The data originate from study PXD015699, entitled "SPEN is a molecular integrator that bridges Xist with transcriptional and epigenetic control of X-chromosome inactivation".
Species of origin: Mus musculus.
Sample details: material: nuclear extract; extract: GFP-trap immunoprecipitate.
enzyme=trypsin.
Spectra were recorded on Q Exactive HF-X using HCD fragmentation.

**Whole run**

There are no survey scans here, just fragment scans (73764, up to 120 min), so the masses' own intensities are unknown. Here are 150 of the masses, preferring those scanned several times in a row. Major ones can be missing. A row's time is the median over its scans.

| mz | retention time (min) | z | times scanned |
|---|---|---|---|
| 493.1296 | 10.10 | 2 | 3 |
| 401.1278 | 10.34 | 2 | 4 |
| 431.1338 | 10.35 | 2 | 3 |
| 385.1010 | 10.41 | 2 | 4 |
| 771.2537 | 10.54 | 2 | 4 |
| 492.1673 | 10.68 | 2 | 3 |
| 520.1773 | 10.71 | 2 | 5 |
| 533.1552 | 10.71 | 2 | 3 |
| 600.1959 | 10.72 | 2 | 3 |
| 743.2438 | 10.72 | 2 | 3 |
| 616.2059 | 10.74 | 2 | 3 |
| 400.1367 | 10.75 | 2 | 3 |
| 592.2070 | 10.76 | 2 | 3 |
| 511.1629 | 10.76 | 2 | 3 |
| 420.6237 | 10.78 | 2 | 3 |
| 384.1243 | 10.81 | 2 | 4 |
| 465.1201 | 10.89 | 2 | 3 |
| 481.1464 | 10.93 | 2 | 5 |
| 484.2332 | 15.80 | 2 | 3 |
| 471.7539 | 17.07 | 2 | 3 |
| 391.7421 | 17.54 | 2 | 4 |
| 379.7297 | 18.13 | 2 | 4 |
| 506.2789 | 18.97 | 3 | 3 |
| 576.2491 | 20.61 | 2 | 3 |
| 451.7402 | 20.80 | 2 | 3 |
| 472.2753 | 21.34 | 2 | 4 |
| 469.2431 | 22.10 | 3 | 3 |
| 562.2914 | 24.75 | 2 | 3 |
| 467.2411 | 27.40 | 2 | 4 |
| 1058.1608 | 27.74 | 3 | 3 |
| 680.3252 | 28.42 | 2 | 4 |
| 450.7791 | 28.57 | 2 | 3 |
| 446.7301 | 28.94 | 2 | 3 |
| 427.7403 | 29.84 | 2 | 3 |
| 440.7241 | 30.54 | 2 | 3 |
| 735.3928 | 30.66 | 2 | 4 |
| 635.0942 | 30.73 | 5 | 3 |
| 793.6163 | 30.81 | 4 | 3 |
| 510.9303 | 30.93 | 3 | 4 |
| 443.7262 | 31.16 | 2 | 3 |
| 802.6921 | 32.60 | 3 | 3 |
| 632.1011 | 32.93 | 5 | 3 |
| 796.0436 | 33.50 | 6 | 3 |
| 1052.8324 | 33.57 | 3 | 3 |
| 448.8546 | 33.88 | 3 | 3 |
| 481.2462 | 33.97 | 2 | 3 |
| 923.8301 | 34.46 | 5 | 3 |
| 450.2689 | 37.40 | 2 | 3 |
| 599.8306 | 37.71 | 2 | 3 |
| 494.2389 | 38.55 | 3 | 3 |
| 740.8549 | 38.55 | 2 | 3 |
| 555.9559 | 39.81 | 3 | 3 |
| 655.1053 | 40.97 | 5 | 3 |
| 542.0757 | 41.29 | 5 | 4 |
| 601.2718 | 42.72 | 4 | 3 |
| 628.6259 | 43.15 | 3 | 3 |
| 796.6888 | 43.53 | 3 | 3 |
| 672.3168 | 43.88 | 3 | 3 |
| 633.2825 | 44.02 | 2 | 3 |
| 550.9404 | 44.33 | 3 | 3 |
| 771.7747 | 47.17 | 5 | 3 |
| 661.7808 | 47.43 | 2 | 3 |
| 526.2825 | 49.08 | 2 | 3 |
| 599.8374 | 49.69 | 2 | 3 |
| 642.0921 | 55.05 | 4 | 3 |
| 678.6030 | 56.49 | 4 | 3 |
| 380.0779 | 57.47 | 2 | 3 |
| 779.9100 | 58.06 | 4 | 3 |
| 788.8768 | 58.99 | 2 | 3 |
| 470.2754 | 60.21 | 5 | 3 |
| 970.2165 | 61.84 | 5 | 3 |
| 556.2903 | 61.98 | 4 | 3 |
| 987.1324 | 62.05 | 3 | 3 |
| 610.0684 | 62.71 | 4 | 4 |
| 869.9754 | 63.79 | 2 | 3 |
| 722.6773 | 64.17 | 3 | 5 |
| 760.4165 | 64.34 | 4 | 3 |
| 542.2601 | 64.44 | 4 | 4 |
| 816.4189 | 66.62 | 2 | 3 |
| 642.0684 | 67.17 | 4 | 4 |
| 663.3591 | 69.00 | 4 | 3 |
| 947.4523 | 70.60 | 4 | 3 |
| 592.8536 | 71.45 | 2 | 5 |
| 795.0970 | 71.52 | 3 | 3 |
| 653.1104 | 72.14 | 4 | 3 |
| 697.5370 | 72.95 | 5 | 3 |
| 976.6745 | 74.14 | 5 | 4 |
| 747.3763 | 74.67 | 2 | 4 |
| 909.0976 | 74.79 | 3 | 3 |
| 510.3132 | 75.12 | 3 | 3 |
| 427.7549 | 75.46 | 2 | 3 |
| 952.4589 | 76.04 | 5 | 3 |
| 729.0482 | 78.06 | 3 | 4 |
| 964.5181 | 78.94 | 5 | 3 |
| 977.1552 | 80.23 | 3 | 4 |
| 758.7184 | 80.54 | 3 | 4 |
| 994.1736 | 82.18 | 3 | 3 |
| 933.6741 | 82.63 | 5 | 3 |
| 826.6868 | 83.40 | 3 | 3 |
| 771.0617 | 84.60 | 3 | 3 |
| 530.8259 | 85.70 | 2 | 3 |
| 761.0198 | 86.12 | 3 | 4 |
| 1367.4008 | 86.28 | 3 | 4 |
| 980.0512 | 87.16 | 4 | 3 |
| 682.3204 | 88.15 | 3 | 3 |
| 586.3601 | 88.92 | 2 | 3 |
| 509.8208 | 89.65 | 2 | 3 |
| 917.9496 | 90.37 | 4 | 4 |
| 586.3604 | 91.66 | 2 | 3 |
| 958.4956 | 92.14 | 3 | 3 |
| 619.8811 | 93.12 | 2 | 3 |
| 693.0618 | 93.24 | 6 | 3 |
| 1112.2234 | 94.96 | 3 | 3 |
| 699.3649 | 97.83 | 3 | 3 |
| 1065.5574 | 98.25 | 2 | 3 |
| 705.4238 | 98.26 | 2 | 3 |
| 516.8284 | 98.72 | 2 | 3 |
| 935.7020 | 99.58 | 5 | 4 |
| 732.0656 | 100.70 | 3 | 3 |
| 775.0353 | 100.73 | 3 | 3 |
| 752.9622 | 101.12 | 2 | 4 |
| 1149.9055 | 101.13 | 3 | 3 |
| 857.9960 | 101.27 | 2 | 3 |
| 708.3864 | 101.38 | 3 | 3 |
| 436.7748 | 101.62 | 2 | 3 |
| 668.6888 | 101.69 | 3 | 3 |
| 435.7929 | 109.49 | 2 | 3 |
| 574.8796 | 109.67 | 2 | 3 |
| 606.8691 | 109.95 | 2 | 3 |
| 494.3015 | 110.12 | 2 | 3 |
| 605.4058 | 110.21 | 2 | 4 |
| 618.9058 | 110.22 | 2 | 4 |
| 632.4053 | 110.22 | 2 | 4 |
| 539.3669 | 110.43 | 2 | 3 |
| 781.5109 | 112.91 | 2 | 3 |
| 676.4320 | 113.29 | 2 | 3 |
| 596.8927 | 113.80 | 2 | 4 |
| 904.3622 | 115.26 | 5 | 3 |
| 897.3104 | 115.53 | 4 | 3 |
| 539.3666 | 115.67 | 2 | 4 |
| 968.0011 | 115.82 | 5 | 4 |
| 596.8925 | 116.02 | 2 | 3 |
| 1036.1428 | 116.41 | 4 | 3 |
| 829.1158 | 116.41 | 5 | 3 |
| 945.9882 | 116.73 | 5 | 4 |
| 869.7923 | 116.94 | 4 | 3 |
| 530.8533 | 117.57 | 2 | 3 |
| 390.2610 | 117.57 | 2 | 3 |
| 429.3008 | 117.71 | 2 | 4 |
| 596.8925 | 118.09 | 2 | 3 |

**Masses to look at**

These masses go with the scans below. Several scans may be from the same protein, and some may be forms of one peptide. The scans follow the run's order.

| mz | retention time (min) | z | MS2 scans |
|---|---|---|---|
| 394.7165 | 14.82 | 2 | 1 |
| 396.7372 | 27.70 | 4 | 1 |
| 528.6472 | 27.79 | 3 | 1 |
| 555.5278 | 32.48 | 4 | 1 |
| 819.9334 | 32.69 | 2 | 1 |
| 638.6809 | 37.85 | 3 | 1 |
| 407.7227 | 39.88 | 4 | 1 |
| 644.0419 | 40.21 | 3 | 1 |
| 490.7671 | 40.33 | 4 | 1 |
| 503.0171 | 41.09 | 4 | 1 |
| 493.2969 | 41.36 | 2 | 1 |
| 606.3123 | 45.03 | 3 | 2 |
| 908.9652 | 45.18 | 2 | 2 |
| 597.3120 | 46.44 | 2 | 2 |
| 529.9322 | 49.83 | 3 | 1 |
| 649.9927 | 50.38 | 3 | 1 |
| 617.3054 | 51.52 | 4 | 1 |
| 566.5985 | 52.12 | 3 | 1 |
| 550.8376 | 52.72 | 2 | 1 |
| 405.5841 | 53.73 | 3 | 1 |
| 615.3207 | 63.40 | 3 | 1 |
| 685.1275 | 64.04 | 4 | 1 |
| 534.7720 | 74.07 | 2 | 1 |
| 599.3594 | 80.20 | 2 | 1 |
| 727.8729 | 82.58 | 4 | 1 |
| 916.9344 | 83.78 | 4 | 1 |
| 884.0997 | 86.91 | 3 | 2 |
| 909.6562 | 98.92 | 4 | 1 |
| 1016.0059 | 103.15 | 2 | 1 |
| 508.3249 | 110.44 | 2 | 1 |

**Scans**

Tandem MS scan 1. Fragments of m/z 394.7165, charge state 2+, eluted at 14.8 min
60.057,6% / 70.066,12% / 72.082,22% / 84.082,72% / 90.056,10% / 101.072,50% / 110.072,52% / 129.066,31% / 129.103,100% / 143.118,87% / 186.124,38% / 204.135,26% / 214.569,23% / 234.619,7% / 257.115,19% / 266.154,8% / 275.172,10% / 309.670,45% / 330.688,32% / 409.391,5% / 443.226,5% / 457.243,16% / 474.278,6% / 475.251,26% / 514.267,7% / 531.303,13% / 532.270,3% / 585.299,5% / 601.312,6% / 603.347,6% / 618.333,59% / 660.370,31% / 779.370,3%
Possible identities:
* GAGKEAAGK, 99%
Protein: Heterogeneous nuclear ribonucleoprotein U (Hnrnpu, Q8VEK3)
Annotated peaks: 204.135 is y2, 275.172 is y3, 475.251 is y5, 603.347 is y6, 660.370 is y7, 330.688 is y7^2, 129.066 is b2, 443.226 is b5, 514.267 is b6, 585.299 is b7, 129.103 is y1-H2O, 186.124 is y2-H2O, 457.243 is y5-H2O, 101.072 is a2, 84.082 is imm K-NH3

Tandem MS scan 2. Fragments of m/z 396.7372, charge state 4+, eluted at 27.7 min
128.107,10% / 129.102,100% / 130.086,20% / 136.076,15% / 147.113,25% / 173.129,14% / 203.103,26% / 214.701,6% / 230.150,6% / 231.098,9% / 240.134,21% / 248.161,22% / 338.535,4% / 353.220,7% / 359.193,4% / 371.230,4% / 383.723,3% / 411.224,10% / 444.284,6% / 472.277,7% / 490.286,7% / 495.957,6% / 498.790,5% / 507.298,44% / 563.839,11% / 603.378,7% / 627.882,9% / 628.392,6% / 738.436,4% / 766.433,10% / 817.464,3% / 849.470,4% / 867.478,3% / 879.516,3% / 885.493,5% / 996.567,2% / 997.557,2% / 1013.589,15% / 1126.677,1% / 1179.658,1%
Possible identities:
* VTEKIPVRHLYTK, 99%
Protein: Heterogeneous nuclear ribonucleoprotein U (Hnrnpu, Q8VEK3)
Annotated peaks: 147.113 is y1, 248.161 is y2, 411.224 is y3, 817.464 is y6, 1013.589 is y8, 507.298 is y8^2, 338.535 is y8^3, 1126.677 is y9, 563.839 is y9^2, 627.882 is y10^2, 129.102 is y1-H2O, 130.086 is y1-NH3, 230.150 is y2-H2O, 996.567 is y8-NH3, 498.790 is y8-NH3^2, 173.129 is a2, 203.103 is int TE-CO, 231.098 is int TE, 353.220 is int EKI-H2O, 359.193 is int TEK, 371.230 is int EKI, 472.277 is int TEKI, 490.286 is int PVRH, 766.433 is int PVRHLY, 136.076 is imm Y

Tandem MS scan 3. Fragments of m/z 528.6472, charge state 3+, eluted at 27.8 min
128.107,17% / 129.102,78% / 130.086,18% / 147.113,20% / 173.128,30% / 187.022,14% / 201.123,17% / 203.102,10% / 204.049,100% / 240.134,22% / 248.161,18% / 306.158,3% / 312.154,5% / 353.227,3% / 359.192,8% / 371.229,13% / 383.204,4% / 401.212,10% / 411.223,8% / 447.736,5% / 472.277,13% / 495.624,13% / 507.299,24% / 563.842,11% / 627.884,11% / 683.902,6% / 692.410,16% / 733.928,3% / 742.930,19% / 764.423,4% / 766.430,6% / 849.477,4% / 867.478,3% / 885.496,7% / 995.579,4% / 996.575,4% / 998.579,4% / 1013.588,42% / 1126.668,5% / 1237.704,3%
The same neutral mass as scan 2, at another charge and at about the same time. The peaks in common include that scan's y1, y2, y3, y8, y8^2, y9, y9^2 and y10^2.
Possible identities:
* VTEKIPVRHLYTK, 99%
Protein: Heterogeneous nuclear ribonucleoprotein U (Hnrnpu, Q8VEK3)
Annotated peaks: 147.113 is y1, 248.161 is y2, 411.223 is y3, 1013.588 is y8, 507.299 is y8^2, 1126.668 is y9, 563.842 is y9^2, 627.884 is y10^2, 692.410 is y11^2, 742.930 is y12^2, 495.624 is y12^3, 201.123 is b2, 129.102 is y1-H2O, 130.086 is y1-NH3, 995.579 is y8-H2O, 996.575 is y8-NH3, 683.902 is y11-NH3^2, 733.928 is y12-H2O^2, 312.154 is b3-H2O, 173.128 is a2, 353.227 is int PVR, 359.192 is int TEK, 371.229 is int EKI, 472.277 is int TEKI, 766.430 is int PVRHLY

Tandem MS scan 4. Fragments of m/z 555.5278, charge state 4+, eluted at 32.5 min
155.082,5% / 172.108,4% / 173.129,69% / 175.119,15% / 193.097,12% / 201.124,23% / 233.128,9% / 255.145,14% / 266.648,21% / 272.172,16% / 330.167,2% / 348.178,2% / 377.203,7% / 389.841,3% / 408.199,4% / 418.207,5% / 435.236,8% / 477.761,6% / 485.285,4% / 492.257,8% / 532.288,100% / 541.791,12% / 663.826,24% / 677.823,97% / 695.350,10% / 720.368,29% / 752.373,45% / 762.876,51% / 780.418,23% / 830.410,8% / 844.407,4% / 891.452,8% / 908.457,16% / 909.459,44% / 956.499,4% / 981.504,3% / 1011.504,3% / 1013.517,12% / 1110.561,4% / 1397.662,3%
Possible identities:
* RGNMPQR[+28.0313]GGGGGSGGIGYPYPR, 15%
* R[+28.0313]GNMPQRGGGGGSGGIGYPYPR, 15%
Protein: Heterogeneous nuclear ribonucleoprotein U (Hnrnpu, Q8VEK3), if the peptide is right
Annotated peaks (best match): 175.119 is y1, 272.172 is y2, 435.236 is y3, 532.288 is y4, 266.648 is y4^2, 695.350 is y5, 348.178 is y5^2, 752.373 is y6, 677.823 is b15^2, 762.876 is b17^2, 844.407 is b18^2, 255.145 is y2-NH3, 418.207 is y3-NH3, 908.457 is b8-NH3

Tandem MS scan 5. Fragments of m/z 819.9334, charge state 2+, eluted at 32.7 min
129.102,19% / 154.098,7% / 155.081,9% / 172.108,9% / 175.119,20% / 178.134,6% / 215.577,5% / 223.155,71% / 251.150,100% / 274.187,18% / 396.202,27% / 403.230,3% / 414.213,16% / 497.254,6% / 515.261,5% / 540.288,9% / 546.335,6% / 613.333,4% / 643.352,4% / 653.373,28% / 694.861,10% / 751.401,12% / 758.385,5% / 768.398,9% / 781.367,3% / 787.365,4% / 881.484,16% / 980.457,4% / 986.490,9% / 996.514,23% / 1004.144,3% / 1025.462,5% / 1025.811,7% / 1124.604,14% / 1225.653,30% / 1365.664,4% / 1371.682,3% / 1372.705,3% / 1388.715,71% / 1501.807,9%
Possible identities:
* HLYTKDIDIHEVR, 99%
Protein: Heterogeneous nuclear ribonucleoprotein U (Hnrnpu, Q8VEK3)
Annotated peaks: 175.119 is y1, 274.187 is y2, 403.230 is y3, 540.288 is y4, 653.373 is y5, 768.398 is y6, 881.484 is y7, 996.514 is y8, 1124.604 is y9, 1225.653 is y10, 613.333 is y10^2, 1388.715 is y11, 694.861 is y11^2, 1501.807 is y12, 751.401 is y12^2, 251.150 is b2, 414.213 is b3, 515.261 is b4, 643.352 is b5, 758.385 is b6, 986.490 is b8, 1371.682 is y11-NH3, 396.202 is b3-H2O, 497.254 is b4-H2O, 223.155 is a2

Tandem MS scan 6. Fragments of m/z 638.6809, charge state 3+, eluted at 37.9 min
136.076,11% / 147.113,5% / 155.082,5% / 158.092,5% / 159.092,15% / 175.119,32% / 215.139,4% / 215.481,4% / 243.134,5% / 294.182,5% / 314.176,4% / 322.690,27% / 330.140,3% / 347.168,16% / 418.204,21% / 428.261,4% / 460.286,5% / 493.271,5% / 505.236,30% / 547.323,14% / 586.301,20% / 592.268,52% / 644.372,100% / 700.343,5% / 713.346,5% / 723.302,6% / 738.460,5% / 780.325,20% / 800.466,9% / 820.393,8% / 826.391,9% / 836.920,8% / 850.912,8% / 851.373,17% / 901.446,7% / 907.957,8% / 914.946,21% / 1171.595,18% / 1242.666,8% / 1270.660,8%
Possible identities:
* KIRLESEEEGVPSTAIR, 99%
Protein: Cyclin-dependent kinase 1 (Cdk1, P11440)
Annotated peaks: 175.119 is y1, 460.286 is y4, 547.323 is y5, 644.372 is y6, 322.690 is y6^2, 800.466 is y8, 836.920 is y15^2, 493.271 is b8^2, 1171.595 is b10, 586.301 is b10^2, 1270.660 is b11, 158.092 is y1-NH3, 314.176 is y6-NH3^2, 1242.666 is a11, 215.139 is int LE-CO, 243.134 is int LE

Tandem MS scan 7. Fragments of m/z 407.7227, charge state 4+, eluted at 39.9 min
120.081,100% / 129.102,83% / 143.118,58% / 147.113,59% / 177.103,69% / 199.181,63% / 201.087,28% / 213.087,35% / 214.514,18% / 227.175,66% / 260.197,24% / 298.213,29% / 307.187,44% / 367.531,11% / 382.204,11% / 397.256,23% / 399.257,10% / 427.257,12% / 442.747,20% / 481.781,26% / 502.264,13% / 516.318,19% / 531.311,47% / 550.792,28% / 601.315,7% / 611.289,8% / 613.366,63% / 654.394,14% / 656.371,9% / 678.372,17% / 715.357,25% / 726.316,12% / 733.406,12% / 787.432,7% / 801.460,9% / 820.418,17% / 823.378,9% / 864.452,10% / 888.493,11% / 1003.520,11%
Possible identities:
* ILAETPDSFEKHIK, 99%
Protein: Nuclear pore complex protein Nup88 (Nup88, Q8CEC0)
Annotated peaks: 147.113 is y1, 260.197 is y2, 397.256 is y3, 654.394 is y5, 801.460 is y6, 888.493 is y7, 1003.520 is y8, 502.264 is y8^2, 550.792 is y9^2, 367.531 is y9^3, 601.315 is y10^2, 227.175 is b2, 298.213 is b3, 427.257 is b4, 129.102 is y1-H2O, 199.181 is a2, 399.257 is a4, 201.087 is int AE, 213.087 is int PD, 120.081 is imm F

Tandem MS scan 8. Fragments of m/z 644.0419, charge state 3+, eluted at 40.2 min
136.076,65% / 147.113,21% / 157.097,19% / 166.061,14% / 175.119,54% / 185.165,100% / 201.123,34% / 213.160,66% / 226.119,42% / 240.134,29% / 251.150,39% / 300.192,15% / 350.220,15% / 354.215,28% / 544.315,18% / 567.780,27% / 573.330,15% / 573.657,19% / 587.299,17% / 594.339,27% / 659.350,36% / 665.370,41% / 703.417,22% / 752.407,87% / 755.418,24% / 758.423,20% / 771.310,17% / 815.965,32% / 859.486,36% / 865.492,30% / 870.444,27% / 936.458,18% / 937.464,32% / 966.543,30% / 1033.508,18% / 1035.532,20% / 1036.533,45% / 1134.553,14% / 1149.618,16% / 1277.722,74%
Possible identities:
* VLSPQKPTITLSAYQRK, 99%
Protein: Nuclear pore complex protein Nup88 (Nup88, Q8CEC0)
Annotated peaks: 147.113 is y1, 594.339 is y4, 665.370 is y5, 752.407 is y6, 865.492 is y7, 966.543 is y8, 1277.722 is y11, 703.417 is y12^2, 815.965 is y14^2, 544.315 is y14^3, 859.486 is y15^2, 213.160 is b2, 300.192 is b3, 185.165 is a2, 201.123 is int LS, 226.119 is int PQ, 354.215 is int PQK, 136.076 is imm Y

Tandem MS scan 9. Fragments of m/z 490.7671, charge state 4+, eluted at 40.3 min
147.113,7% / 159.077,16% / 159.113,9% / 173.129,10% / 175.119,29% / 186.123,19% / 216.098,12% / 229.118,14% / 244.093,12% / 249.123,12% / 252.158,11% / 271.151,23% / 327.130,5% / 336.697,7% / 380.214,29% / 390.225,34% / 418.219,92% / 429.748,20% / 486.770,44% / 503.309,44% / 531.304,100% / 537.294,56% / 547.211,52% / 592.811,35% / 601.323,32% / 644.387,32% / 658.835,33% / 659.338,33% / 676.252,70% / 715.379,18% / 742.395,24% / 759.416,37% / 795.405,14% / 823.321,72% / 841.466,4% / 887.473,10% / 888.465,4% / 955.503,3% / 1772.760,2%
Possible identities:
* RNFILDQTNVSAAAQRR, 99%
Protein: Heterogeneous nuclear ribonucleoprotein U (Hnrnpu, Q8VEK3)
Annotated peaks: 175.119 is y1, 336.697 is y6^2, 429.748 is y8^2, 486.770 is y9^2, 537.294 is y10^2, 658.835 is y12^2, 715.379 is y13^2, 271.151 is b2, 418.219 is b3, 531.304 is b4, 644.387 is b5, 759.416 is b6, 380.214 is b6^2, 887.473 is b7, 601.323 is b10^2, 841.466 is y8-NH3, 955.503 is y9-NH3, 742.395 is b6-NH3, 592.811 is b10-NH3^2, 390.225 is a3, 503.309 is a4, 159.077 is int SA, 216.098 is int TN, 229.118 is int LD, 244.093 is int DQ, 659.338 is y12^2 M+1

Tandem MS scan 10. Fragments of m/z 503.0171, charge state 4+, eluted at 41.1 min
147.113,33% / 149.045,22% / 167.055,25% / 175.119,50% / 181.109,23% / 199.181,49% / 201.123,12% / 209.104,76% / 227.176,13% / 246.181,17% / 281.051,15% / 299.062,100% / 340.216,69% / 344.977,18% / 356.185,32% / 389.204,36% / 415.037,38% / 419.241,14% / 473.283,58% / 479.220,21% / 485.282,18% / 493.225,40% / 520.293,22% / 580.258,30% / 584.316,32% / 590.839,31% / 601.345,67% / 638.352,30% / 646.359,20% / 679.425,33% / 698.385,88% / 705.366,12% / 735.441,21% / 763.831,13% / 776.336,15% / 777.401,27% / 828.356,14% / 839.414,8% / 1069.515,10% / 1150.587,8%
Possible identities:
* HAPLTPKEEEYLQAQVR, 90%
Protein: DNA (cytosine-5)-methyltransferase 3-like (Dnmt3l, Q9CWR8)
Annotated peaks: 175.119 is y1, 473.283 is y4, 601.345 is y5, 209.104 is b2, 419.241 is b4, 520.293 is b5, 584.316 is y5-NH3, 181.109 is a2

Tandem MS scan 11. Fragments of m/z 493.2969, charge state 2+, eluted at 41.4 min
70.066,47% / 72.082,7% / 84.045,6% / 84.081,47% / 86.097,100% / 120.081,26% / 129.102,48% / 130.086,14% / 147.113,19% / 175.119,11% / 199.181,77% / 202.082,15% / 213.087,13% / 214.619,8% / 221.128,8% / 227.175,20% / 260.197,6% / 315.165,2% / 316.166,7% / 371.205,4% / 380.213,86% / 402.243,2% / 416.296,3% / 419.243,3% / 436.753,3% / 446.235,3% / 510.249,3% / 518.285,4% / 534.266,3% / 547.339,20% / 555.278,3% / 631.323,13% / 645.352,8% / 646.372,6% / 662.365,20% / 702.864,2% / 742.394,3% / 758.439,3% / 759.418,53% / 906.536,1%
Possible identities:
* LLPDMLRK, 99%
Protein: Homeobox protein TGIF1 (Tgif1, P70284) (or a close relative)
Annotated peaks: 147.113 is y1, 416.296 is y3, 547.339 is y4, 662.365 is y5, 759.418 is y6, 380.213 is y6^2, 436.753 is y7^2, 227.175 is b2, 129.102 is y1-H2O, 130.086 is y1-NH3, 742.394 is y6-NH3, 371.205 is y6-H2O^2, 199.181 is a2, 213.087 is int PD, 70.066 is imm P, 84.081 is imm K-NH3, 86.097 is imm L/I

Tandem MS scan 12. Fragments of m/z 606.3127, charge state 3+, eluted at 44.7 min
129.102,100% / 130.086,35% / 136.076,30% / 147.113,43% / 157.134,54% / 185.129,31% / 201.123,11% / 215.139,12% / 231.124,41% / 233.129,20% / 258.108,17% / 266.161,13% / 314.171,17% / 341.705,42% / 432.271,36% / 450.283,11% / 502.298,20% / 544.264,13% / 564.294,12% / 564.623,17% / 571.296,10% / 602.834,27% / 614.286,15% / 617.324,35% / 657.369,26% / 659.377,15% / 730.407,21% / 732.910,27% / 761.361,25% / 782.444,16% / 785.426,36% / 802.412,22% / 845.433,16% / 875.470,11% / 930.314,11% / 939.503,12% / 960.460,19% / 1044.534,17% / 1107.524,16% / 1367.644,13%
Possible identities:
* ALKHPYFDDLDNQIK, 99%
Protein: Cyclin-dependent kinase 1 (Cdk1, P11440)
Annotated peaks: 147.113 is y1, 502.298 is y4, 617.324 is y5, 730.407 is y6, 845.433 is y7, 960.460 is y8, 1107.524 is y9, 1367.644 is y11, 185.129 is b2, 450.283 is b4, 544.264 is b9^2, 129.102 is y1-H2O, 130.086 is y1-NH3, 432.271 is b4-H2O, 157.134 is a2, 266.161 is int KH, 136.076 is imm Y

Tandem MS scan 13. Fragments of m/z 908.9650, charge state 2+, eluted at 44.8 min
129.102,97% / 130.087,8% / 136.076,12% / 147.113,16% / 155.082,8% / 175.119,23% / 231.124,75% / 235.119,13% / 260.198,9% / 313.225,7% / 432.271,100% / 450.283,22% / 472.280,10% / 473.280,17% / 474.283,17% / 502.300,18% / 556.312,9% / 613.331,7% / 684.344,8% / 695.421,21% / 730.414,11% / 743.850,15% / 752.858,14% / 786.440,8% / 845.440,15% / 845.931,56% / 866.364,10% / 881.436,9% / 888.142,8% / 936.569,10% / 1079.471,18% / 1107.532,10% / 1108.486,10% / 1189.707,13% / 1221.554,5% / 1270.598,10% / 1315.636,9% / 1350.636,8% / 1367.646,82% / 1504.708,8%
Same neutral mass as scan 12, at another charge and at about the same time. The peaks in common include that scan's b4, y1, y4, y6, y7, y9 and y11.
Possible identities:
* ALKHPYFDDLDNQIK, 99%
Protein: Cyclin-dependent kinase 1 (Cdk1, P11440)
Annotated peaks: 147.113 is y1, 260.198 is y2, 502.300 is y4, 730.414 is y6, 845.440 is y7, 1107.532 is y9, 1270.598 is y10, 1367.646 is y11, 1504.708 is y12, 752.858 is y12^2, 313.225 is b3, 450.283 is b4, 1315.636 is b11, 129.102 is y1-H2O, 130.087 is y1-NH3, 1350.636 is y11-NH3, 743.850 is y12-H2O^2, 432.271 is b4-H2O, 235.119 is int HP, 136.076 is imm Y

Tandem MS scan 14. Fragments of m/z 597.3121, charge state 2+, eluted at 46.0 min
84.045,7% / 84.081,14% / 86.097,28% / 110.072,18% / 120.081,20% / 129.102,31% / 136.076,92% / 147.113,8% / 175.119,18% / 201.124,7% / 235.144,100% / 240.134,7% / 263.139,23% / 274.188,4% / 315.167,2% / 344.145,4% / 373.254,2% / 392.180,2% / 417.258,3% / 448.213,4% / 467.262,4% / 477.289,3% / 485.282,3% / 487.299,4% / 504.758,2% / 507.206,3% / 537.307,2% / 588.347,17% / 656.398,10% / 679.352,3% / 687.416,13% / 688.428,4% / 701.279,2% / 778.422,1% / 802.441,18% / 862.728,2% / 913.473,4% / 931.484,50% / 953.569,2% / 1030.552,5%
Possible identities:
* YVEDVTNVVR, 99%
Protein: DNA (cytosine-5)-methyltransferase 3-like (Dnmt3l, Q9CWR8)
Annotated peaks: 175.119 is y1, 274.188 is y2, 373.254 is y3, 487.299 is y4, 588.347 is y5, 687.416 is y6, 802.441 is y7, 931.484 is y8, 1030.552 is y9, 263.139 is b2, 392.180 is b3, 507.206 is b4, 913.473 is y8-H2O, 235.144 is a2, 201.124 is int VT, 315.167 is int VTN, 344.145 is int VED, 84.045 is imm E-H2O, 136.076 is imm Y

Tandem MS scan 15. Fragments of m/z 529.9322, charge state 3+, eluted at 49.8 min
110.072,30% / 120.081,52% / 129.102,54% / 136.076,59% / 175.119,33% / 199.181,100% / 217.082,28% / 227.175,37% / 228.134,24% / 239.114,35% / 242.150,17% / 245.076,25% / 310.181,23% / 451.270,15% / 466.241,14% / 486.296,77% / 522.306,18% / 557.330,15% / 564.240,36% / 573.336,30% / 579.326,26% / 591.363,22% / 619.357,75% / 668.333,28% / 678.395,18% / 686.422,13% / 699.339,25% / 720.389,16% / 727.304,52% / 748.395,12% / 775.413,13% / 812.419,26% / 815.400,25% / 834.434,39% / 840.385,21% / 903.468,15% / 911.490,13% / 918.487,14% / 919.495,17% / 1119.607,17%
Possible identities:
* YREDYIEPALYR, 99%
Protein: Lysine-specific demethylase 4A (Kdm4a, Q8BW72)
Annotated peaks: 175.119 is y1, 451.270 is y3, 522.306 is y4, 619.357 is y5, 310.181 is y5^2, 748.395 is y6, 564.240 is b4, 727.304 is b5, 840.385 is b6, 136.076 is imm Y

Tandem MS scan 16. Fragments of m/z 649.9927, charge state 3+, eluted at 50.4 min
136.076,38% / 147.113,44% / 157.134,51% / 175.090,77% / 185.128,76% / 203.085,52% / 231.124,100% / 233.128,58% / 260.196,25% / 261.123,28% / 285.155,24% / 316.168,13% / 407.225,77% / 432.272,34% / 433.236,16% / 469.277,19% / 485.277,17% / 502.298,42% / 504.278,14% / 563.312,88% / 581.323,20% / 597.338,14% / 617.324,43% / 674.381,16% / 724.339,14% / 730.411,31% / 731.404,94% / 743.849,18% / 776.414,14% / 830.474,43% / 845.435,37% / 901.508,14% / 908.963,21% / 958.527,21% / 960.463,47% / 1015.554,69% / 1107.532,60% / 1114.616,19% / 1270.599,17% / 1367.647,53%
Relative to scan 12, this peptide measures about 131.04 Da heavier. Recurring here: that scan's y1, y4, y5, y6, y7, y8, y9 and y11. Moved by the same mass: scan 12's b2 to 316.168 (b3 here), b4 to 581.323 (b5 here).
Possible identities:
* MALKHPYFDDLDNQIK, 99%
Protein: Cyclin-dependent kinase 1 (Cdk1, P11440)
Annotated peaks: 147.113 is y1, 260.196 is y2, 502.298 is y4, 617.324 is y5, 730.411 is y6, 845.435 is y7, 960.463 is y8, 1107.532 is y9, 1270.599 is y10, 1367.647 is y11, 908.963 is y15^2, 203.085 is b2, 316.168 is b3, 581.323 is b5, 743.849 is y12-H2O^2, 563.312 is b5-H2O, 175.090 is a2, 233.128 is int PY-CO, 261.123 is int PY, 136.076 is imm Y
Probable second peptide in the scan: ALVGGAVGGLAGAASK/2 at m/z 649.88, with 185.128 is b2, 469.277 is b6, 504.278 is y6, 674.381 is y8, 731.404 is y9, 830.474 is y10, 901.508 is y11, 958.527 is y12, 1015.554 is y13, 1114.616 is y14

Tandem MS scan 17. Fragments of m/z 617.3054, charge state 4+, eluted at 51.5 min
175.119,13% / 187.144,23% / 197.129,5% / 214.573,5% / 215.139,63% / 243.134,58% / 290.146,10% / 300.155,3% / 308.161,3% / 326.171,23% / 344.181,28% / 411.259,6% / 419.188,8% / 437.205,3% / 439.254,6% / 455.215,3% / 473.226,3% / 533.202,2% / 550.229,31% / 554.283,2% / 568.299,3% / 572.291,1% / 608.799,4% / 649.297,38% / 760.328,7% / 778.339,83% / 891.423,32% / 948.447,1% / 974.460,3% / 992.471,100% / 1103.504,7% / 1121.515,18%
Possible identities: no peptide assigned

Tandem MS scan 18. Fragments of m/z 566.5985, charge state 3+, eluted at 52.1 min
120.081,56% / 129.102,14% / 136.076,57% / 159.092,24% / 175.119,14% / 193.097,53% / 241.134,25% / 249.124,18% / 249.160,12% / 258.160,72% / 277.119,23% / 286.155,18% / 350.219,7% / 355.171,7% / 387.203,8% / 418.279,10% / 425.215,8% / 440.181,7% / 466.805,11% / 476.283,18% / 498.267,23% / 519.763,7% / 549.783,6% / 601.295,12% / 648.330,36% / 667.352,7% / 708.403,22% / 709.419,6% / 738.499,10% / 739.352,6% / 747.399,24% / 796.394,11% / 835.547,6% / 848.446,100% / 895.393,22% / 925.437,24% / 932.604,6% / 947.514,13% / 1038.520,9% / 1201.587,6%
Possible identities:
* GYFEYIEENKYSR, 99%
Protein: Heterogeneous nuclear ribonucleoprotein U (Hnrnpu, Q8VEK3)
Annotated peaks: 175.119 is y1, 425.215 is y3, 667.352 is y5, 796.394 is y6, 925.437 is y7, 1038.520 is y8, 519.763 is y8^2, 1201.587 is y9, 601.295 is y9^2, 739.352 is y11^2, 193.097 is a2, 440.181 is int YFE, 120.081 is imm F, 136.076 is imm Y

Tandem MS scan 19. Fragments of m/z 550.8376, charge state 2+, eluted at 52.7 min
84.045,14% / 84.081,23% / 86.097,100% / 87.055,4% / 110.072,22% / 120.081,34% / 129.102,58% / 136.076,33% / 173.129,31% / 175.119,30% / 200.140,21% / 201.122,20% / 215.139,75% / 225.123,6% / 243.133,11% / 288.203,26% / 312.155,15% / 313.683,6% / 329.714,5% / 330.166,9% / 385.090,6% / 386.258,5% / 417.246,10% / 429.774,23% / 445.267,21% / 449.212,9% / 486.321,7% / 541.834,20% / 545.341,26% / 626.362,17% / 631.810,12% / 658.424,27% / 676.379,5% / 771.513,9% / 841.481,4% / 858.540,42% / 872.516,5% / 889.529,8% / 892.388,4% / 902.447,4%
Possible identities:
* EISLLKELR, 99%
Protein: Cyclin-dependent kinase 1 (Cdk1, P11440)
Annotated peaks: 175.119 is y1, 288.203 is y2, 417.246 is y3, 545.341 is y4, 658.424 is y5, 329.714 is y5^2, 771.513 is y6, 386.258 is y6^2, 858.540 is y7, 429.774 is y7^2, 486.321 is y8^2, 243.133 is b2, 330.166 is b3, 225.123 is b2-H2O, 312.155 is b3-H2O, 215.139 is a2, 541.834 is parent-H2O^2, 173.129 is int IS-CO, 201.122 is int IS, 84.045 is imm E-H2O, 84.081 is imm K-NH3, 86.097 is imm L/I

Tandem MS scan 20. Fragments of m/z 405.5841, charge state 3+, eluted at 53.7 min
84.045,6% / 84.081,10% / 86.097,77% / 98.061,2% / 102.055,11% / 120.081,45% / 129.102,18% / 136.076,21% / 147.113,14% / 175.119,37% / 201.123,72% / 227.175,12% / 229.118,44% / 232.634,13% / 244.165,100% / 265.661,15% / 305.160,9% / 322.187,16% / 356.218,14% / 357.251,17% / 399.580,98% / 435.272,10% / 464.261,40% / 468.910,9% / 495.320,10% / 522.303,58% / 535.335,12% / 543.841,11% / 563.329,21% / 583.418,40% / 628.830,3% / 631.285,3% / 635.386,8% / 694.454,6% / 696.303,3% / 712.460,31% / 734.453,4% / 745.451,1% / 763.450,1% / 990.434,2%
Possible identities:
* QPVRVLSLFR, 99%
Protein: DNA (cytosine-5)-methyltransferase 3-like (Dnmt3l, Q9CWR8)
Annotated peaks: 175.119 is y1, 322.187 is y2, 435.272 is y3, 522.303 is y4, 635.386 is y5, 734.453 is y6, 495.320 is y8^2, 543.841 is y9^2, 305.160 is y2-NH3, 535.335 is y9-NH3^2, 464.261 is b4-NH3, 232.634 is b4-NH3^2, 563.329 is b5-NH3, 763.450 is b7-NH3, 399.580 is parent-H2O^3, 201.123 is int LS, 84.045 is imm Q-NH3, 86.097 is imm L/I, 120.081 is imm F

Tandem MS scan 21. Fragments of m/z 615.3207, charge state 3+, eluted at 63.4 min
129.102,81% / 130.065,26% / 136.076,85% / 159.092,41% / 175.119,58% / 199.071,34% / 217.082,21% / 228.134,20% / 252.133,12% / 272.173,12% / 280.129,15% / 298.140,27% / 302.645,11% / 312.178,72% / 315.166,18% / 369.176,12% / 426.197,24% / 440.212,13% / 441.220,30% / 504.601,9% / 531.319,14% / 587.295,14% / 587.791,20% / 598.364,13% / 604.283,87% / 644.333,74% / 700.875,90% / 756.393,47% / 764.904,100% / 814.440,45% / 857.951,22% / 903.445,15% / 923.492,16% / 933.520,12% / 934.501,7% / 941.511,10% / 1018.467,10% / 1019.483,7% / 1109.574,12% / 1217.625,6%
Possible identities:
* ESVQILRDWLYEHR, 99%
Protein: Homeobox protein TGIF1 (Tgif1, P70284)
Annotated peaks: 175.119 is y1, 312.178 is y2, 441.220 is y3, 604.283 is y4, 302.645 is y4^2, 903.445 is y6, 1018.467 is y7, 587.791 is y8^2, 644.333 is y9^2, 700.875 is y10^2, 764.904 is y11^2, 814.440 is y12^2, 857.951 is y13^2, 217.082 is b2, 941.511 is b8, 756.393 is y11-NH3^2, 199.071 is b2-H2O, 298.140 is b3-H2O, 426.197 is b4-H2O, 923.492 is b8-H2O, 1109.574 is b9-H2O, 228.134 is int VQ, 315.166 is int SVQ, 136.076 is imm Y, 159.092 is imm W

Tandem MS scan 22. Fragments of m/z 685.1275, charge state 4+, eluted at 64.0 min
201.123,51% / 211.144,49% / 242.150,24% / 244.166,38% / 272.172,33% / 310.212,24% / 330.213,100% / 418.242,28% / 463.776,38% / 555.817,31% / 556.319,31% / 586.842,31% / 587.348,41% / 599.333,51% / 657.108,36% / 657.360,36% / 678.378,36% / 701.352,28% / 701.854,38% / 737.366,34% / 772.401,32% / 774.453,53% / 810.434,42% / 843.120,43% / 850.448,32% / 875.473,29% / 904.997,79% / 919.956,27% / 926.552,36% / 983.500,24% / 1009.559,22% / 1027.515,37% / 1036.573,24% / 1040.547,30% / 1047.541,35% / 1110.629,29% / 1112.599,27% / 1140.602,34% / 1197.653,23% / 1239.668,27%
Possible identities:
* LQRDLENTGLVWLSPSPSTLQKPR at M+2, 90%
Protein: Cell division cycle-associated protein 2 (Cdca2, Q14B71)
Annotated peaks: 272.172 is y2, 463.776 is y8^2, 1110.629 is y10, 555.817 is y10^2, 1197.653 is y11, 599.333 is y11^2, 242.150 is b2, 1027.515 is b9, 1140.602 is b10, 1239.668 is b11, 1112.599 is a10, 556.319 is y10^2 M+1

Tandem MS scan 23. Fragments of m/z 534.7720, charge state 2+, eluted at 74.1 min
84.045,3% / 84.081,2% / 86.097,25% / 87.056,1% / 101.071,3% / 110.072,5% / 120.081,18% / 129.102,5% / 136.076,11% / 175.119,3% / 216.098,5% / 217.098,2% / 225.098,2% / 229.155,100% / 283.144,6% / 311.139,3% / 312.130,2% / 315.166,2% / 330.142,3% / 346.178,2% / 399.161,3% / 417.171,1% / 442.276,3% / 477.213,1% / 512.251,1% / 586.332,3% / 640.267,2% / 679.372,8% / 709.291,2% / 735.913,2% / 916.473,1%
Possible identities:
* YFSQNSLPL, 90%
Protein: DNA (cytosine-5)-methyltransferase 3-like (Dnmt3l, Q9CWR8)
Annotated peaks: 229.155 is y2, 311.139 is b2, 640.267 is b5, 709.291 is b6-H2O, 283.144 is a2, 216.098 is int SQ, 312.130 is int SQN-H2O, 315.166 is int NSL, 330.142 is int SQN, 417.171 is int SQNS, 477.213 is int FSQN, 84.045 is imm Q-NH3, 86.097 is imm L/I, 87.056 is imm N, 101.071 is imm Q, 120.081 is imm F, 136.076 is imm Y

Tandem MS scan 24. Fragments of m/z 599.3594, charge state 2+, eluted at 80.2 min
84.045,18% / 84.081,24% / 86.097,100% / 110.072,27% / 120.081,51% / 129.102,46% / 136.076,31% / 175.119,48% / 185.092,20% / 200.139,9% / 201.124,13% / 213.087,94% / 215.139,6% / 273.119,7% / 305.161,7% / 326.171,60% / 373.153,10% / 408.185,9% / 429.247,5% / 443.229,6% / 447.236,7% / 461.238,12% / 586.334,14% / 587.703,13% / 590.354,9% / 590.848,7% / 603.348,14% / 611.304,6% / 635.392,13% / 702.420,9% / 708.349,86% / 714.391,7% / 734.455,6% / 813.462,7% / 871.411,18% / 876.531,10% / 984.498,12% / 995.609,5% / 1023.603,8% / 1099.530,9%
Compared with scan 20, the neutral mass is about 17.03 Da lighter. The peaks in common include scan 20's y1, y5 and y6.
Possible identities:
* [-17.0265]-QPVRVLSLFR, 90%
Protein: DNA (cytosine-5)-methyltransferase 3-like (Dnmt3l, Q9CWR8)
Annotated peaks: 175.119 is y1, 635.392 is y5, 734.455 is y6, 876.531 is b8, 1023.603 is b9, 305.161 is y2-NH3, 447.236 is b4-NH3, 84.045 is a1, 995.609 is a9, 590.354 is parent-H2O^2, 590.848 is parent-NH3^2, 86.097 is imm L/I, 120.081 is imm F

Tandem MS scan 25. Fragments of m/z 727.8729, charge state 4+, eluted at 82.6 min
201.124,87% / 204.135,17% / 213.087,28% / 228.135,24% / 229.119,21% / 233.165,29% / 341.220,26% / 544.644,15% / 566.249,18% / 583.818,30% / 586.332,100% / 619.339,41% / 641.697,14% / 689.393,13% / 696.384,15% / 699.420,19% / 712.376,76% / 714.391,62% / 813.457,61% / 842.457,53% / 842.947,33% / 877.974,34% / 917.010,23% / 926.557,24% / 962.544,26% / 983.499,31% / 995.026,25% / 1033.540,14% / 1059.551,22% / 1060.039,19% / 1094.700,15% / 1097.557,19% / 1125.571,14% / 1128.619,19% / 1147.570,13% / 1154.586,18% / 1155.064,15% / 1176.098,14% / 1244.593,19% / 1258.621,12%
Possible identities:
* LSASSLTMESFAFLWAGGRASYGVSKGK, 90%
Protein: Heterogeneous nuclear ribonucleoprotein U (Hnrnpu, Q8VEK3)
Annotated peaks: 204.135 is y2, 583.818 is y12^2, 619.339 is y13^2, 712.376 is y14^2, 842.457 is y16^2, 877.974 is y17^2, 995.026 is y19^2, 1059.551 is y20^2, 201.124 is b2

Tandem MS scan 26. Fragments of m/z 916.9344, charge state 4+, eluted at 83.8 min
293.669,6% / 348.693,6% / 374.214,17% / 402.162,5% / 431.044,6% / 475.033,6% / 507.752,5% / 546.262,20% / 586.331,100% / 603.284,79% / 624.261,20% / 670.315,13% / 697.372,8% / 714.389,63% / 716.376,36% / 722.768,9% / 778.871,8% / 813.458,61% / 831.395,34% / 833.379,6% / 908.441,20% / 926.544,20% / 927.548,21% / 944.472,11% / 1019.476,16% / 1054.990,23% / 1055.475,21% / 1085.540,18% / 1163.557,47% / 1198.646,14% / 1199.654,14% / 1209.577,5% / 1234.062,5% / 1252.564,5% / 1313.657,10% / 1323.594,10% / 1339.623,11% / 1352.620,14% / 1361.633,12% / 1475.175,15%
Possible identities:
* ADLMDRLQAALDNEAGGRPAMEPGN[-17.0265]GSLDLGGDAAGR, 35%
Protein: Heterogeneous nuclear ribonucleoprotein U (Hnrnpu, Q8VEK3), if the peptide is right
Annotated peaks: 374.214 is y4, 546.262 is y6, 603.284 is y7, 716.376 is y8, 831.395 is y9, 944.472 is y10, 1339.623 is y15, 670.315 is y15^2, 1019.476 is y22^2, 1054.990 is y23^2, 1361.633 is y29^2, 507.752 is b9^2, 1085.540 is b10, 1313.657 is b12, 778.871 is b14^2, 1163.557 is b22^2, 1475.175 is b29^2, 1352.620 is b27-NH3^2

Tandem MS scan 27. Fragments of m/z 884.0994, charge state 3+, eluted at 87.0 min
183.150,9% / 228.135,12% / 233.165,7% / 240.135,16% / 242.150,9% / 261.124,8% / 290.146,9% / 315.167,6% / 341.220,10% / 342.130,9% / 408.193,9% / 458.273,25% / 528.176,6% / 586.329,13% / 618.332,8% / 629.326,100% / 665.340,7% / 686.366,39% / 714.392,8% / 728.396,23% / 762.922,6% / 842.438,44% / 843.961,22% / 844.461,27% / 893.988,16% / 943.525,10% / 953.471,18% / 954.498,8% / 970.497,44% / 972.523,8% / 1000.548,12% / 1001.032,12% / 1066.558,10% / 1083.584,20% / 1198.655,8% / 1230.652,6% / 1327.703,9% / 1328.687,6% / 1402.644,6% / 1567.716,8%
Possible identities:
* EKPYFPIPEDCTFIQNVPLEDR, 90%
Protein: Heterogeneous nuclear ribonucleoprotein U (Hnrnpu, Q8VEK3)
Annotated peaks: 290.146 is y2, 629.326 is y5, 315.167 is y5^2, 728.396 is y6, 842.438 is y7, 970.497 is y8, 1083.584 is y9, 1230.652 is y10, 972.523 is b8, 1567.716 is b13, 953.471 is y8-NH3, 1066.558 is y9-NH3, 240.135 is b2-H2O, 1402.644 is b12-H2O, 242.150 is int IQ, 261.124 is int PY, 342.130 is int PED, 408.193 is int PYF, 618.332 is int PYFPI

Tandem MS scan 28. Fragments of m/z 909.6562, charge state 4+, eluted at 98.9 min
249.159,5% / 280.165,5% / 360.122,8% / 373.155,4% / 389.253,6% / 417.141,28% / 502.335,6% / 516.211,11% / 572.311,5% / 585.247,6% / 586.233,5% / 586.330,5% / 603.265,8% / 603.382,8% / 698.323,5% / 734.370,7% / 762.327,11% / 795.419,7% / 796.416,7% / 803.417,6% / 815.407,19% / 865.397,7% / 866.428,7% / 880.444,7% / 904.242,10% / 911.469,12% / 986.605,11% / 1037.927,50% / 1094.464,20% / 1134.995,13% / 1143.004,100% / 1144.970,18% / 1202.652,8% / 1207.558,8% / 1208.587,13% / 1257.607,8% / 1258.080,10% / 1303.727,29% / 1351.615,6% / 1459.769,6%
Possible identities:
* WGPFDLVYGSTQPLGSSCD[-18.0106]RCPGWYM[+15.9949]FQFHR, 10%
* WGPFDLVYGSTQPLGS[-18.0106]SCDRCPGWYM[+15.9949]FQFHR, 10%
* WGPFDLVYGSTQPLGSS[-18.0106]CDRCPGWYM[+15.9949]FQFHR, 10%
Protein: DNA (cytosine-5)-methyltransferase 3-like (Dnmt3l, Q9CWR8), if the peptide is right
Annotated peaks (best match): 734.370 is y5, 1037.927 is y17^2, 1094.464 is y18^2, 1143.004 is y19^2, 762.327 is y19^3, 603.265 is b5, 815.407 is b7, 1351.615 is b12, 585.247 is b5-H2O, 698.323 is b6-H2O, 586.233 is int YM[+15.9949]FQ

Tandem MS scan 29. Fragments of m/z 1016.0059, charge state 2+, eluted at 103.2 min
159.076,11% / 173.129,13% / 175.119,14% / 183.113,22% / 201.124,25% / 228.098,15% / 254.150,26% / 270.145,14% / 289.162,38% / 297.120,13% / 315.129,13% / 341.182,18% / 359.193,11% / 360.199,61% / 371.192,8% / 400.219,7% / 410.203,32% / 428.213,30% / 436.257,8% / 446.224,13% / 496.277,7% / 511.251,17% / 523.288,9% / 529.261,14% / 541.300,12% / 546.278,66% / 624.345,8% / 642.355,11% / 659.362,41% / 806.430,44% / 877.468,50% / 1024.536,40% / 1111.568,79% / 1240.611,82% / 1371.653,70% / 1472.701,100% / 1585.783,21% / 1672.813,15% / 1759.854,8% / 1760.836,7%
Possible identities:
* LSASSLTMESFAFLWAGGR, 99%
Protein: Heterogeneous nuclear ribonucleoprotein U (Hnrnpu, Q8VEK3)
Annotated peaks: 175.119 is y1, 289.162 is y3, 360.199 is y4, 546.278 is y5, 659.362 is y6, 806.430 is y7, 877.468 is y8, 1024.536 is y9, 1111.568 is y10, 1240.611 is y11, 1371.653 is y12, 1472.701 is y13, 1585.783 is y14, 1672.813 is y15, 1759.854 is y16, 201.124 is b2, 359.193 is b4, 446.224 is b5, 183.113 is b2-H2O, 254.150 is b3-H2O, 341.182 is b4-H2O, 428.213 is b5-H2O, 541.300 is b6-H2O, 173.129 is a2, 159.076 is int SA

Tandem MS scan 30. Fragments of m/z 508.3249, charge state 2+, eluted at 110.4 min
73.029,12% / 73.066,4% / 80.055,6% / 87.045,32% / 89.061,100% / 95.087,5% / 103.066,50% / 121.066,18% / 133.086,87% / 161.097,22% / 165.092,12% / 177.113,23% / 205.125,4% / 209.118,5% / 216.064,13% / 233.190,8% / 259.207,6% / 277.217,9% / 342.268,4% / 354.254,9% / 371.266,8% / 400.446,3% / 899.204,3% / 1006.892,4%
Possible identities: unidentified

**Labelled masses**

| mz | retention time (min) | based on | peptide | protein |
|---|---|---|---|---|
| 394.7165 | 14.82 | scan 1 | GAGKEAAGK | Hnrnpu |
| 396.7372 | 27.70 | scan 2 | VTEKIPVRHLYTK | Hnrnpu |
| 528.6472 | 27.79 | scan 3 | VTEKIPVRHLYTK | Hnrnpu |
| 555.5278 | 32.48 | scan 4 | RGNMPQR[+28.0313]GGGGGSGGIGYPYPR (only a guess) | Hnrnpu, if the peptide is right |
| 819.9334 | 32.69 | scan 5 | HLYTKDIDIHEVR | Hnrnpu |
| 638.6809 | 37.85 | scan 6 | KIRLESEEEGVPSTAIR | Cdk1 |
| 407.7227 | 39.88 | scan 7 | ILAETPDSFEKHIK | Nup88 |
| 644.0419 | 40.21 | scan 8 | VLSPQKPTITLSAYQRK | Nup88 |
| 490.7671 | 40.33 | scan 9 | RNFILDQTNVSAAAQRR | Hnrnpu |
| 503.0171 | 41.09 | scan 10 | HAPLTPKEEEYLQAQVR | Dnmt3l |
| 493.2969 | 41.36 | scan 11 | LLPDMLRK | Tgif1 (or a close relative) |
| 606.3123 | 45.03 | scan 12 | ALKHPYFDDLDNQIK | Cdk1 |
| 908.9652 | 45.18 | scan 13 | ALKHPYFDDLDNQIK | Cdk1 |
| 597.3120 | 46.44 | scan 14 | YVEDVTNVVR | Dnmt3l |
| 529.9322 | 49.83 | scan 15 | YREDYIEPALYR | Kdm4a |
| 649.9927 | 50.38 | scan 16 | MALKHPYFDDLDNQIK | Cdk1 |
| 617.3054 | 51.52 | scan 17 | not assigned | - |
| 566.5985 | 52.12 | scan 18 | GYFEYIEENKYSR | Hnrnpu |
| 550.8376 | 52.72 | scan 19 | EISLLKELR | Cdk1 |
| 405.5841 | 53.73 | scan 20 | QPVRVLSLFR | Dnmt3l |
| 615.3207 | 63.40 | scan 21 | ESVQILRDWLYEHR | Tgif1 |
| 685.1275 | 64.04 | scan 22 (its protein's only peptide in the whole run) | LQRDLENTGLVWLSPSPSTLQKPR at M+2 | Cdca2 (rests on one peptide) |
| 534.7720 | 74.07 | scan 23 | YFSQNSLPL | Dnmt3l |
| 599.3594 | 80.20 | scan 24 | [-17.0265]-QPVRVLSLFR | Dnmt3l |
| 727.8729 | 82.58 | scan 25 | LSASSLTMESFAFLWAGGRASYGVSKGK | Hnrnpu |
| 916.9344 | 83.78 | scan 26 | ADLMDRLQAALDNEAGGRPAMEPGN[-17.0265]GSLDLGGDAAGR (only a guess) | Hnrnpu, if the peptide is right |
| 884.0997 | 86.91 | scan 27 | EKPYFPIPEDCTFIQNVPLEDR | Hnrnpu |
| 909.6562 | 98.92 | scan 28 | WGPFDLVYGSTQPLGSSCD[-18.0106]RCPGWYM[+15.9949]FQFHR (only a guess) | Dnmt3l, if the peptide is right |
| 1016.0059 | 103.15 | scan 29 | LSASSLTMESFAFLWAGGR | Hnrnpu |
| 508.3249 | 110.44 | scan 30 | not assigned | - |

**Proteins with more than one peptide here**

- Scans 1, 2, 3, 5, 9, 18, 25, 27 and 29: 8 peptides of Heterogeneous nuclear ribonucleoprotein U (Hnrnpu, Q8VEK3). These scans cover residues 173-181, 232-244, 282-309, 316-336, 439-460 and 551-567 of its 800 residues. Scans 4 and 26 may belong here too.
- Scans 6, 12, 13, 16 and 19: 4 peptides of Cyclin-dependent kinase 1 (Cdk1, P11440). These scans cover residues 34-59 and 280-295 of its 297 residues.
- Scans 7 and 8: 2 peptides of Nuclear pore complex protein Nup88 (Nup88, Q8CEC0). These scans cover residues 522-535 and 708-724 of its 753 residues.
- Scans 10, 14, 20, 23 and 24: 4 peptides of DNA (cytosine-5)-methyltransferase 3-like (Dnmt3l, Q9CWR8). These scans cover residues 222-231, 256-265, 370-386 and 413-421 of its 421 residues. Scan 28 may belong here too.
- Scans 11 and 21: 2 peptides of Homeobox protein TGIF1 (Tgif1, P70284). These scans cover residues 45-58 and 93-100 of its 272 residues. 1 of the peptides could also come from a close relative.